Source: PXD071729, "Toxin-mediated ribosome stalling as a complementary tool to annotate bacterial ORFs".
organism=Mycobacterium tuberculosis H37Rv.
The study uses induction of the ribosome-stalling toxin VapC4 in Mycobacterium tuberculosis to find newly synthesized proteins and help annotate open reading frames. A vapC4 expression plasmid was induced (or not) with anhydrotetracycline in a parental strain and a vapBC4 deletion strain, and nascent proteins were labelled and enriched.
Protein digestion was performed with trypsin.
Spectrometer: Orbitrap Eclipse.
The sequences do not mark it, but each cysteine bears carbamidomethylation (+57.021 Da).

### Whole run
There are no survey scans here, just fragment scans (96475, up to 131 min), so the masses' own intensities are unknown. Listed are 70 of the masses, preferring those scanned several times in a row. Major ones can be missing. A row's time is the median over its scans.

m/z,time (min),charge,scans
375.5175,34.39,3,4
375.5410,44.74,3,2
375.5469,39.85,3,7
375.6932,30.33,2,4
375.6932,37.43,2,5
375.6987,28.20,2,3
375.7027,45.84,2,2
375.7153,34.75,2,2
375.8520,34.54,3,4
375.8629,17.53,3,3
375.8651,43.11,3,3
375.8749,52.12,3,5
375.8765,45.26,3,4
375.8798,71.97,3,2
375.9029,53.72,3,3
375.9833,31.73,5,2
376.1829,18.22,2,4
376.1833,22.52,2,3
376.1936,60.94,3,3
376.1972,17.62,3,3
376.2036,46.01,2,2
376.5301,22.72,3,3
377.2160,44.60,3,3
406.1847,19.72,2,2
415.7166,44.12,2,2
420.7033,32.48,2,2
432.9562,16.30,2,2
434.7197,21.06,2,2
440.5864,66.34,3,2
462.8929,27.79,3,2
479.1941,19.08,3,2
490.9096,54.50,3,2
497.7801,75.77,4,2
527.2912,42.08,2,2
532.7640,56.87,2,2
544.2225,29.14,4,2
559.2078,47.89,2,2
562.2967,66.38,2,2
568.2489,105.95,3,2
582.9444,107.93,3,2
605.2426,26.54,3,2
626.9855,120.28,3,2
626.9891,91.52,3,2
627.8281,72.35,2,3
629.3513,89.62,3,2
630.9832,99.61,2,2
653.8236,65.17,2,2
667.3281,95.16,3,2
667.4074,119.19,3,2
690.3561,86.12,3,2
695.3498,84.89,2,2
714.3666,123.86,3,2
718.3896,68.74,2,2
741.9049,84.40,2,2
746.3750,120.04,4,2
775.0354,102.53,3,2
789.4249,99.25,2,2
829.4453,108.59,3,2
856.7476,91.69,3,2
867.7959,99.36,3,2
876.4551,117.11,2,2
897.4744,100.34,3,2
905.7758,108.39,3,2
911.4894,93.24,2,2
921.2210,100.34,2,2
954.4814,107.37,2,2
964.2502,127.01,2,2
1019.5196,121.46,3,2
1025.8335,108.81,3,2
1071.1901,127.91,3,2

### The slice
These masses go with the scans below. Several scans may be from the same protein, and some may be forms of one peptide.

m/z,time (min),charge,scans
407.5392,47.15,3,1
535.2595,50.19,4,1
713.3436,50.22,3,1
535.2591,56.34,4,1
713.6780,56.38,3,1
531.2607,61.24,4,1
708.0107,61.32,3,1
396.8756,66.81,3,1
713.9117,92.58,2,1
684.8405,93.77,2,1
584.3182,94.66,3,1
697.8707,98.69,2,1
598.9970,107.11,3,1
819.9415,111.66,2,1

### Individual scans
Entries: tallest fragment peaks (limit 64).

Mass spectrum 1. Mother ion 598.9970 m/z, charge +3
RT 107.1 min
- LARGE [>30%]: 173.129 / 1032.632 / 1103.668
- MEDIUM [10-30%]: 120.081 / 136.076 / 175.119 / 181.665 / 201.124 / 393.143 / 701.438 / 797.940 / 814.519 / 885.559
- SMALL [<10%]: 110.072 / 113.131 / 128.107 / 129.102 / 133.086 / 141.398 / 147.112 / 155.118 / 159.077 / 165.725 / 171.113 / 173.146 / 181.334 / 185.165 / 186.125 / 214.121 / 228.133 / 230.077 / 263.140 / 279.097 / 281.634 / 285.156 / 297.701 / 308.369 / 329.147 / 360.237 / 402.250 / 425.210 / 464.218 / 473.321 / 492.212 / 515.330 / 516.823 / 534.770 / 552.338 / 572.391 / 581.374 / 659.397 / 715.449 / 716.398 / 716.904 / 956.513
Top candidate: TVYDNVAFALEVIGKR (99%)
From: Cell division ATP-binding protein FtsE (ftsE, O05779)
Annotation: 120.081: imm(F); 136.076: imm(Y); 171.113: int(VA); 173.129: a2; 175.119: y1; 186.125: int(GK); 201.124: b2; 214.121: int(NV); 230.077: int(DN); 263.140: int(VY); 279.097: int(YD); 285.156: int(NVA); 329.147: int(DNV); 360.237: y3; 393.143: int(YDN); 473.321: y4; 492.212: int(VYDN); 516.823: y9++; 552.338: y10++; 572.391: y5; 701.438: y6; 716.398: y13++; 716.904: y13++ isotope; 797.940: y14++; 814.519: y7; 885.559: y8; 1032.632: y9; 1103.668: y10

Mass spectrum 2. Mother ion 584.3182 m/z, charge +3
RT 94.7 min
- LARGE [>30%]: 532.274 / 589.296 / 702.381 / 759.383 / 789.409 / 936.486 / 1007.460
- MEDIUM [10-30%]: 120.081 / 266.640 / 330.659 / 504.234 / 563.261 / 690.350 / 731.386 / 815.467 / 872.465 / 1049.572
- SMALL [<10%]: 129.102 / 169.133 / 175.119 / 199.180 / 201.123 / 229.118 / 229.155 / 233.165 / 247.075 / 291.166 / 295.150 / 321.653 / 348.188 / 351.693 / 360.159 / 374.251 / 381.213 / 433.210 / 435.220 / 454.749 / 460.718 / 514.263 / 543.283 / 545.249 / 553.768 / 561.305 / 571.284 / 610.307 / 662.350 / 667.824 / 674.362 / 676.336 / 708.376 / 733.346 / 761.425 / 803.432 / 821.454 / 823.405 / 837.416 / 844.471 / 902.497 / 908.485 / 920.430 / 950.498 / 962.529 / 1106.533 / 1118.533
Top candidate: IDKGEFVFLIGPSGSGK (99%)
From: Cell division ATP-binding protein FtsE (ftsE, O05779)
Annotation: 120.081: imm(F); 129.102: y1-H2O; 201.123: a2; 229.118: b2; 266.640: y6++; 291.166: y3; 295.150: y7++; 348.188: y4; 351.693: y8++; 433.210: int(GEFV); 435.220: y5; 514.263: y6-H2O; 532.274: y6; 543.283: b5; 571.284: y7-H2O; 589.296: y7; 662.350: a6; 690.350: b6; 702.381: y8; 761.425: a7; 789.409: b7; 815.467: y9; 908.485: a8; 936.486: b8; 962.529: y10; 1049.572: b9
Likely co-fragmented peptide: FRDGSPVIMDLVSMDNADAKR, charge 4, m/z 585.04; its peaks: 175.119: y1; 374.251: y3; 563.261: b5; 674.362: y6; 759.383: b7; 872.465: b8; 920.430: y8; 1007.460: y9; 1106.533: y10; 1118.533: b10

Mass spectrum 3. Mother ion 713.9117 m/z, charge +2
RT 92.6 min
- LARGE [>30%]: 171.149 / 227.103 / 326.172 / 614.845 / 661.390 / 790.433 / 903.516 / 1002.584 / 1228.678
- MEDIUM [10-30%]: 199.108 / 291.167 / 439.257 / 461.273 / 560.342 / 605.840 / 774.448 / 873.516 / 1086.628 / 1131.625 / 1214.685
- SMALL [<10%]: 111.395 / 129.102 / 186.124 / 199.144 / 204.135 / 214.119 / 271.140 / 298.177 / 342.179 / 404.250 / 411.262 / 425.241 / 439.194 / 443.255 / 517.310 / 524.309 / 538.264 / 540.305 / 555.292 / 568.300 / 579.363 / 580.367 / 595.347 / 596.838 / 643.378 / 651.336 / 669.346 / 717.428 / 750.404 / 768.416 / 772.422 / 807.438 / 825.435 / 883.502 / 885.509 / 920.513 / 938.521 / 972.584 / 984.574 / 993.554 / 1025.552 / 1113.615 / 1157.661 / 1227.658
Top candidate: VVPEVLETVGLSGK (99%)
From: Cell division ATP-binding protein FtsE (ftsE, O05779)
Annotation: 129.102: y1-H2O; 171.149: a2; 186.124: y2-H2O; 199.108: int(PE-CO); 199.144: b2; 204.135: y2; 227.103: int(PE); 291.167: y3; 326.172: int(VPE); 404.250: y4; 425.241: b4; 439.257: int(PEVL); 461.273: y5; 524.309: b5; 560.342: y6; 568.300: int(PEVLE); 605.840: y12-H2O++; 614.845: y12++; 643.378: y7-H2O; 661.390: y7; 669.346: int(PEVLET); 772.422: y8-H2O; 790.433: y8; 885.509: y9-H2O; 903.516: y9; 984.574: y10-H2O; 1002.584: y10; 1113.615: y11-H2O; 1131.625: y11; 1228.678: y12
Likely co-fragmented peptide: NVGANVVGSLLQTR, charge 2, m/z 714.40; its peaks: 214.119: b2; 271.140: b3; 342.179: b4; 517.310: y4; 555.292: b6; 717.428: y6; 774.448: y7; 873.516: y8; 972.584: y9; 1086.628: y10; 1157.661: y11; 1214.685: y12

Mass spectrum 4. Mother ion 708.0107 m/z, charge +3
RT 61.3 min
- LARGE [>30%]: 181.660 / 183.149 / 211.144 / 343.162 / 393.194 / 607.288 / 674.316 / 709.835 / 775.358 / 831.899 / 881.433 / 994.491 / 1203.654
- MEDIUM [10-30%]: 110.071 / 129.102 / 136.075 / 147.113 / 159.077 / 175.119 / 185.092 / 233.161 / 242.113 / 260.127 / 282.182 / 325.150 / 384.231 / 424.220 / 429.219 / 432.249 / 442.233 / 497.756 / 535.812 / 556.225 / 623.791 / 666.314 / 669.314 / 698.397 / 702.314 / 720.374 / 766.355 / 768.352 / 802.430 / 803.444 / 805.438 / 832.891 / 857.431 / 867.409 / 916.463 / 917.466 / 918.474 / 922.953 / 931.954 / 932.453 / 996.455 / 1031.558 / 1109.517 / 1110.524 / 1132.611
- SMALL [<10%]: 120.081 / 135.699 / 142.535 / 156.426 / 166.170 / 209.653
Top candidate: TGTTVLMATHDHHIVDSMR (99%)
From: Cell division ATP-binding protein FtsE (ftsE, O05779)
Annotation: 110.071: imm(H); 159.077: b2; 175.119: y1; 242.113: b3-H2O; 260.127: b3; 343.162: b4-H2O; 393.194: y3; 429.219: y7++; 442.233: b5-H2O; 607.288: y5; 623.791: y10++; 674.316: y11++; 709.835: y12++; 720.374: y6; 766.355: y13-H2O++; 775.358: y13++; 831.899: y14++; 857.431: y7; 881.433: y15++; 922.953: y16-H2O++; 931.954: y16++; 932.453: y16++ isotope; 994.491: y8; 1109.517: y9; 1110.524: b11-H2O

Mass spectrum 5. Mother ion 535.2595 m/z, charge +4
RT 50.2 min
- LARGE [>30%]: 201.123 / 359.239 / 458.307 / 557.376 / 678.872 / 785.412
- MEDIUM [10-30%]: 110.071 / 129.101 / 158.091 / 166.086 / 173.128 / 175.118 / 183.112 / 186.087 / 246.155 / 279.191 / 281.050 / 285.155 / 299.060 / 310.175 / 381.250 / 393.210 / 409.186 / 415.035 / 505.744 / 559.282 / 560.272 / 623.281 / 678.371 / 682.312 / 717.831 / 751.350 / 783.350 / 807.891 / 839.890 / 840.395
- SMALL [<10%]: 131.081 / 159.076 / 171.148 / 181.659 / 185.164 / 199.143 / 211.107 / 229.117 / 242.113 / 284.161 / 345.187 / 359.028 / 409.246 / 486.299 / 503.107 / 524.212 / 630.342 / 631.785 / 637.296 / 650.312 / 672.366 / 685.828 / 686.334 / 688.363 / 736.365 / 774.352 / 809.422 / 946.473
Relative to scan 4, this peptide measures about 16.00 Da heavier. Recurring here: scan 4's b2 and y1. Shifted by that mass, divided by the ion's charge: scan 4's y3 to 409.186, y5 to 623.281, y6 to 736.365, y10++ to 631.785, y11++ to 682.312.
Top candidate: TGTTVLMATHDHHIVDSM(+15.99)R (99%)
From: Cell division ATP-binding protein FtsE (ftsE, O05779)
Annotation: 110.071: imm(H); 131.081: a2; 158.091: y1-NH3; 159.076: b2; 175.118: y1; 242.113: b3-H2O; 345.187: y3-CH4SO; 409.186: y3; 505.744: y8++; 524.212: y4; 559.282: y5-CH4SO; 623.281: y5; 631.785: y10++; 650.312: y11-CH4SO++; 672.366: y6-CH4SO; 682.312: y11++; 685.828: y12-CH4SO++; 686.334: y12-CH4SO++ isotope; 717.831: y12++; 736.365: y6; 751.350: y13-CH4SO++; 783.350: y13++; 807.891: y14-CH4SO++; 809.422: y7-CH4SO; 839.890: y14++; 840.395: y14++ isotope
Likely co-fragmented peptide: NAVPSDLTPR, charge 2, m/z 535.29; its peaks: 186.087: b2; 285.155: b3; 486.299: y4; 688.363: y6; 785.412: y7

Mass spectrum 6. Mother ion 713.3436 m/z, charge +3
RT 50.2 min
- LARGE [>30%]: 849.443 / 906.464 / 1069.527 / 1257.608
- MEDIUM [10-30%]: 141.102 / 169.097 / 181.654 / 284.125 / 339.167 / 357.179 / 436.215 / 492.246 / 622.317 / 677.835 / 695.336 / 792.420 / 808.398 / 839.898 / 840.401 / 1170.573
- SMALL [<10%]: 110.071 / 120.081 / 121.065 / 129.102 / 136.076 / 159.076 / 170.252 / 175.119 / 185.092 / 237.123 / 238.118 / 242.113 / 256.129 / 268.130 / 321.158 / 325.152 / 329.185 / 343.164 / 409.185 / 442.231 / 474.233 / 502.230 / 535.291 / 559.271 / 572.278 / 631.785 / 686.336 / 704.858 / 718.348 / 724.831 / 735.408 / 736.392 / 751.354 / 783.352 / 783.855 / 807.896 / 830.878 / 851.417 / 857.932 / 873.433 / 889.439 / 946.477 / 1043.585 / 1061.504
The same neutral mass as scan 5, at another charge and at about the same time. Shared peaks include scan 5's b2, y1, y3, y10++, y13++ and y14++.
Top candidate: TGTTVLMATHDHHIVDSM(+15.99)R (90%)
From: Cell division ATP-binding protein FtsE (ftsE, O05779)
Annotation: 110.071: imm(H); 159.076: b2; 175.119: y1; 242.113: b3-H2O; 343.164: b4-H2O; 409.185: y3; 442.231: b5-H2O; 631.785: y10++; 718.348: y6-H2O; 751.354: y13-CH4SO++; 783.352: y13++; 783.855: y13++ isotope; 807.896: b15++; 808.398: b15++ isotope; 830.878: y14-H2O++; 839.898: y14++; 840.401: y14++ isotope; 873.433: y7; 889.439: y15++
Likely co-fragmented peptide: APSTYGGGLSVSSSR, charge 2, m/z 713.35; its peaks: 169.097: b2; 256.129: b3; 357.179: b4; 436.215: y4; 622.317: y6; 792.420: y8; 849.443: y9; 906.464: y10; 1069.527: y11; 1170.573: y12; 1257.608: y13

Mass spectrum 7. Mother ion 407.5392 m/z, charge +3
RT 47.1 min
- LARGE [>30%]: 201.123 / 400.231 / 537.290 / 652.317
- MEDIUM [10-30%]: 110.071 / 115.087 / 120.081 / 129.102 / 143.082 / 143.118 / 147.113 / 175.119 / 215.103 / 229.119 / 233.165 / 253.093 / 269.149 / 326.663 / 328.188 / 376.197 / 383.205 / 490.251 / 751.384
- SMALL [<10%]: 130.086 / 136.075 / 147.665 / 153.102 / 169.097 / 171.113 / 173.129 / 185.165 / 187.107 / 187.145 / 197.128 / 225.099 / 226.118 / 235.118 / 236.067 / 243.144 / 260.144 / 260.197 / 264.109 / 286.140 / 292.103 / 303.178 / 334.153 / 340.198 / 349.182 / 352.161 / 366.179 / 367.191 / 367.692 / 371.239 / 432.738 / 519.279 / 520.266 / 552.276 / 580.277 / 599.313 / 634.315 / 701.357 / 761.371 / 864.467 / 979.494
Top candidate: M(+15.99)M(+15.99)ITLDHVTK (85%); else something unlisted (15%)
From: Cell division ATP-binding protein FtsE (ftsE, O05779)
Annotation: 110.071: imm(H); 129.102: y1-H2O; 130.086: y1-NH3; 147.113: y1; 537.290: y9++; 599.313: y5
Likely co-fragmented peptide: AAVDLVDHPGAR, charge 3, m/z 407.55; its peaks: 143.082: b2; 175.119: y1; 303.178: y3; 400.231: y4; 652.317: y6; 751.384: y7; 864.467: y8; 979.494: y9

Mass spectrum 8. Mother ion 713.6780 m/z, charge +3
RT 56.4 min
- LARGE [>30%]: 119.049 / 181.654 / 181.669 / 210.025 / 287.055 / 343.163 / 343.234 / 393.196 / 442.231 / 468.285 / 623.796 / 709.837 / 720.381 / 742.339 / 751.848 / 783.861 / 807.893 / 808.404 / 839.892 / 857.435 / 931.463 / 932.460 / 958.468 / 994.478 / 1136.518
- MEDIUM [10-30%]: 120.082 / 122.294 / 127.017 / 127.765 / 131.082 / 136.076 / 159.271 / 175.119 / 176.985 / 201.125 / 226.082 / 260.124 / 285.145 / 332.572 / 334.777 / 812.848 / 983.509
Top candidate: TGTTVLM(+15.99)ATHDHHIVDSMR as its M+1 isotope (90%)
From: Cell division ATP-binding protein FtsE (ftsE, O05779)
Annotation: 131.082: a2; 175.119: y1; 260.124: b3; 343.163: b4-H2O; 393.196: y3; 442.231: b5-H2O; 623.796: y10++; 709.837: b13++; 720.381: y6; 807.893: y14-CH4SO++; 839.892: y14++; 857.435: y7; 994.478: y8

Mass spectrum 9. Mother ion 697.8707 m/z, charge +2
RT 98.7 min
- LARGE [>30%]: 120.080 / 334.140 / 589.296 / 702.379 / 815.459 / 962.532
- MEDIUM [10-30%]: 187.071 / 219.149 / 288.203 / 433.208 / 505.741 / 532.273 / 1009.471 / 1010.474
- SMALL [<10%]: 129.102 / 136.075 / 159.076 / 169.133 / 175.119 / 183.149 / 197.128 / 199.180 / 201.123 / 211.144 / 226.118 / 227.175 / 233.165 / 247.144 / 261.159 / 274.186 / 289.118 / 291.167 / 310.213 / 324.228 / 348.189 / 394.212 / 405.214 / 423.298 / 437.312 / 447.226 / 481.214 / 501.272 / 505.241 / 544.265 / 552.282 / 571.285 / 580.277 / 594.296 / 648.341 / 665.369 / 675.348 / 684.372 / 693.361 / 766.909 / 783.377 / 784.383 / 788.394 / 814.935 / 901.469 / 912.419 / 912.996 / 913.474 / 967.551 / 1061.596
Against scan 2, the neutral mass is about 356.21 Da lighter. Recurring here: that scan's y3, y4, y6, y7, y8, y9 and y10. Shifted by that mass: scan 2's b5 to 187.071 (b2 here), b6 to 334.140 (b3 here), b7 to 433.208 (b4 here), b8 to 580.277 (b5 here), b9 to 693.361 (b6 here).
Top candidate: GEFVFLIGPSGSGK (99%)
From: Cell division ATP-binding protein FtsE (ftsE, O05779)
Annotation: 120.080: imm(F); 129.102: y1-H2O; 159.076: a2; 187.071: b2; 199.180: int(LI-CO); 219.149: int(FV-CO); 227.175: int(LI); 233.165: int(FL-CO); 247.144: int(FV); 261.159: int(FL); 291.167: y3; 334.140: b3; 348.189: y4; 394.212: int(FVF); 405.214: a4; 433.208: b4; 532.273: y6; 552.282: a5; 571.285: y7-H2O; 580.277: b5; 589.296: y7; 665.369: a6; 675.348: b6-H2O; 684.372: y8-H2O; 693.361: b6; 702.379: y8; 815.459: y9; 962.532: y10; 1061.596: y11
Likely co-fragmented peptide: VPLLLLDSDIPENEHDLR, charge 3, m/z 696.70; its peaks: 175.119: y1; 197.128: b2; 288.203: y2; 310.213: b3; 423.298: b4; 783.377: y6; 912.419: y7; 1009.471: y8

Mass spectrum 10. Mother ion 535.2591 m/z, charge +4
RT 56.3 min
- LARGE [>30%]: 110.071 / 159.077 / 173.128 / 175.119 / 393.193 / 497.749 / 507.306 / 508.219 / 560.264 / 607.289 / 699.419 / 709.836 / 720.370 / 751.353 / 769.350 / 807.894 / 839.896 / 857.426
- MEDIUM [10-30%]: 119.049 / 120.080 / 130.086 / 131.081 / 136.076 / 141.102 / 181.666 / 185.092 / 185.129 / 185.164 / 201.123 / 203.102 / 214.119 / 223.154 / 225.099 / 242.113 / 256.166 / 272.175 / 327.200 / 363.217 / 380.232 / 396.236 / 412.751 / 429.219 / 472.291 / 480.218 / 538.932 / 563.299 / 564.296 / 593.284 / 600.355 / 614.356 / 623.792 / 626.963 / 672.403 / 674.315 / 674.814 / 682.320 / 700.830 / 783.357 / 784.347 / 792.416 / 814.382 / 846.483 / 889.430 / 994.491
The same precursor as scan 5, but 6 min later. A modification may sit on another residue here, which would move the fragments between the two sites. Recurring here: scan 5's b2, y1, y13++ and y14++.
Top candidate: TGTTVLM(+15.99)ATHDHHIVDSMR (99%)
From: Cell division ATP-binding protein FtsE (ftsE, O05779)
Annotation: 110.071: imm(H); 131.081: a2; 159.077: b2; 173.128: int(TV-CO); 175.119: y1; 185.092: int(TT-H2O); 201.123: int(TV); 203.102: int(TT); 242.113: b3-H2O; 393.193: y3; 429.219: y7++; 497.749: y8++; 508.219: y4; 560.264: y14+++; 593.284: y15+++; 607.289: y5; 623.792: y10++; 674.315: y11++; 674.814: y11++ isotope; 700.830: b13-H2O++; 709.836: b13++; 751.353: y13-CH4SO++; 783.357: y13++; 807.894: y14-CH4SO++; 839.896: y14++; 857.426: y7; 889.430: y15++; 994.491: y8

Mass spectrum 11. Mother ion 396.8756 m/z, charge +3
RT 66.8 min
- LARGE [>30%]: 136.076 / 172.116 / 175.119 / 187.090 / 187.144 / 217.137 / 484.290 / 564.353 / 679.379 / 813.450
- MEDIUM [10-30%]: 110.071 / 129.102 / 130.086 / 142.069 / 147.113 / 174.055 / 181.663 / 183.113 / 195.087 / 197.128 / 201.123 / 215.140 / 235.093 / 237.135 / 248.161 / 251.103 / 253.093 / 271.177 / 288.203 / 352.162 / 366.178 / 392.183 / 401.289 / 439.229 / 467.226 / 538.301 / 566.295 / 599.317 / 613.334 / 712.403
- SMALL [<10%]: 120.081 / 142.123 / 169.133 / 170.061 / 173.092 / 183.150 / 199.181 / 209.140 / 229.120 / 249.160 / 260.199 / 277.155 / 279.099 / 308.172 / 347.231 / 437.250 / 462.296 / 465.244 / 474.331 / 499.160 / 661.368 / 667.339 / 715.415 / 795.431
Top candidate: MMITLDHVTK (99%)
From: Cell division ATP-binding protein FtsE (ftsE, O05779)
Annotation: 110.071: imm(H); 129.102: y1-H2O; 130.086: y1-NH3; 147.113: y1; 235.093: a2; 248.161: y2; 347.231: y3; 484.290: y4; 599.317: y5; 712.403: y6; 813.450: y7

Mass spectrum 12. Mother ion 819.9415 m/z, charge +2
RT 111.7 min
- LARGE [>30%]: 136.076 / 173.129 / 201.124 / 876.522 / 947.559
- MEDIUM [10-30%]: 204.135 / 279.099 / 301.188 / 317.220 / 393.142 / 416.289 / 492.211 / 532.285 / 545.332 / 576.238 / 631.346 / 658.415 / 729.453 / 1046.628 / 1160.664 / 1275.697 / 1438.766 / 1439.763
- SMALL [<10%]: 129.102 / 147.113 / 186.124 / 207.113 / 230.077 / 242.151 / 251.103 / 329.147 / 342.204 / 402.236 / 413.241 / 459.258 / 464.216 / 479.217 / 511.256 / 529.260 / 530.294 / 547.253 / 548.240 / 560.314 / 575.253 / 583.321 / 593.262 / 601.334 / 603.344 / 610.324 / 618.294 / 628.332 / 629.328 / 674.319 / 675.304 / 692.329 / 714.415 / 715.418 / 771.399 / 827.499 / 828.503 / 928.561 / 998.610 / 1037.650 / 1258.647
Compared with scan 1, the neutral mass is about 156.10 Da lighter. The peaks in common include scan 1's b2. Shifted by that mass: scan 1's y3 to 204.135 (y2 here), y4 to 317.220 (y3 here), y5 to 416.289 (y4 here), y6 to 545.332 (y5 here), y7 to 658.415 (y6 here).
Top candidate: TVYDNVAFALEVIGK (99%)
From: Cell division ATP-binding protein FtsE (ftsE, O05779)
Annotation: 129.102: y1-H2O; 136.076: imm(Y); 147.113: y1; 173.129: a2; 186.124: y2-H2O; 201.124: b2; 204.135: y2; 230.077: int(DN); 251.103: int(YD-CO); 279.099: int(YD); 317.220: y3; 329.147: int(DNV); 342.204: int(LEV); 393.142: int(YDN); 413.241: int(ALEV); 416.289: y4; 479.217: b4; 492.211: int(VYDN); 545.332: y5; 575.253: b5-H2O; 576.238: b5-NH3; 593.262: b5; 658.415: y6; 674.319: b6-H2O; 675.304: b6-NH3; 692.329: b6; 729.453: y7; 876.522: y8; 947.559: y9; 1046.628: y10; 1160.664: y11; 1275.697: y12; 1438.766: y13; 1439.763: y13 isotope
Likely co-fragmented peptide: ADIQTVCLGQAASAAAVLLAAGTPGK, charge 3, m/z 818.77; its peaks: 301.188: y3; 402.236: y4; 459.258: y5; 529.260: b5; 530.294: y6; 601.334: y7; 628.332: b6; 714.415: y8; 827.499: y9

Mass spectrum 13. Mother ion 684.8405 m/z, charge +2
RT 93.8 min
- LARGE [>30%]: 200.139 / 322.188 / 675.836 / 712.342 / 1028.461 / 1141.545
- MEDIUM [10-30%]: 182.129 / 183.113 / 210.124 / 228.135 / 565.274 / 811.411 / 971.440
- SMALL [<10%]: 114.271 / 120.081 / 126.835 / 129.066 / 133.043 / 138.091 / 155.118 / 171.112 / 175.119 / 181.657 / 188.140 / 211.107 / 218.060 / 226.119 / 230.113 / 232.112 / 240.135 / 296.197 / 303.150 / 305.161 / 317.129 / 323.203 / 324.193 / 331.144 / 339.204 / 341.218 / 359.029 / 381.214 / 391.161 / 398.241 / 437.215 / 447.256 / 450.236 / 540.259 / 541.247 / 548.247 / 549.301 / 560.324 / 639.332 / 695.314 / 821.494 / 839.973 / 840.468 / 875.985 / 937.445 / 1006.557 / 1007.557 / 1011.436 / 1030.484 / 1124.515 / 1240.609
Top candidate: QVIGCVFQDFR (99%)
From: Cell division ATP-binding protein FtsE (ftsE, O05779)
Annotation: 120.081: imm(F); 133.043: imm(C(cam)); 171.112: int(IG); 175.119: y1; 200.139: a2; 210.124: b2-H2O; 211.107: b2-NH3; 218.060: int(GC); 228.135: b2; 305.161: y2-NH3; 317.129: int(GCV); 322.188: y2; 324.193: b3-NH3; 331.144: int(IGC); 341.218: b3; 381.214: b4-NH3; 391.161: int(FQD); 398.241: b4; 437.215: y3; 540.259: b5-H2O; 541.247: b5-NH3; 548.247: y4-NH3; 565.274: y4; 639.332: b6-H2O; 675.836: p-H2O++; 695.314: y5-NH3; 712.342: y5; 811.411: y6; 971.440: y7; 1011.436: y8-NH3; 1028.461: y8; 1124.515: y9-NH3; 1141.545: y9; 1240.609: y10

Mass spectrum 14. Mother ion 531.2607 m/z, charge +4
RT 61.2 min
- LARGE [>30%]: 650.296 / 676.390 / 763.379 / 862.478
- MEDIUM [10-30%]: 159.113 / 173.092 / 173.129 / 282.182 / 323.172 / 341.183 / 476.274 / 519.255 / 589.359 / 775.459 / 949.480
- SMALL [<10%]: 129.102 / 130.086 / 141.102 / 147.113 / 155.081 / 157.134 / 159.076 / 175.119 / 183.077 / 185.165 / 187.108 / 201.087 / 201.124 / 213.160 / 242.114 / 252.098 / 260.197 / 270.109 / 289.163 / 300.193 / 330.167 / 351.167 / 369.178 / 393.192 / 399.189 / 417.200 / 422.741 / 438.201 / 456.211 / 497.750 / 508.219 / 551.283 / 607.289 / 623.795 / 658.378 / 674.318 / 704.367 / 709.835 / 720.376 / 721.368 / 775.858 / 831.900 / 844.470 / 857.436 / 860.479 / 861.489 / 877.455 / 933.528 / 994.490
Same neutral mass as scan 4, in a different charge state and at about the same time. The peaks in common include that scan's y5, y6, y7, y8, y10++, y11++, y12++ and y14++.
Top candidate: TGTTVLMATHDHHIVDSMR (90%)
From: Cell division ATP-binding protein FtsE (ftsE, O05779)
Annotation: 159.076: b2; 175.119: y1; 242.114: b3-H2O; 393.192: y3; 497.750: y8++; 508.219: y4; 607.289: y5; 623.795: y10++; 674.318: y11++; 704.367: b7; 709.835: y12++; 720.376: y6; 831.900: y14++; 857.436: y7; 994.490: y8

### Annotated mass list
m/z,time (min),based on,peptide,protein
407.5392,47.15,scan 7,M(+15.99)M(+15.99)ITLDHVTK,ftsE
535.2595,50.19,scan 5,TGTTVLMATHDHHIVDSM(+15.99)R,ftsE
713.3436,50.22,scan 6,TGTTVLMATHDHHIVDSM(+15.99)R,ftsE
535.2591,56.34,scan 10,TGTTVLM(+15.99)ATHDHHIVDSMR,ftsE
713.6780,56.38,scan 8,TGTTVLM(+15.99)ATHDHHIVDSMR as its M+1 isotope,ftsE
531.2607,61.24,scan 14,TGTTVLMATHDHHIVDSMR,ftsE
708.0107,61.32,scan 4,TGTTVLMATHDHHIVDSMR,ftsE
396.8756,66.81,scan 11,MMITLDHVTK,ftsE
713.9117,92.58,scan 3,VVPEVLETVGLSGK,ftsE
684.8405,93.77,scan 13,QVIGCVFQDFR,ftsE
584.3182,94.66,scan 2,IDKGEFVFLIGPSGSGK,ftsE
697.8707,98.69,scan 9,GEFVFLIGPSGSGK,ftsE
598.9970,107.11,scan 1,TVYDNVAFALEVIGKR,ftsE
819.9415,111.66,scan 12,TVYDNVAFALEVIGK,ftsE

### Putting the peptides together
- Scans 1, 2, 3, 4, 5, 6, 7, 8, 9, 10, 11, 12, 13 and 14: 8 peptides of Cell division ATP-binding protein FtsE (ftsE, O05779). These scans cover residues 1-10, 27-43, 81-91, 97-112, 119-132 and 188-206 of its 230 residues.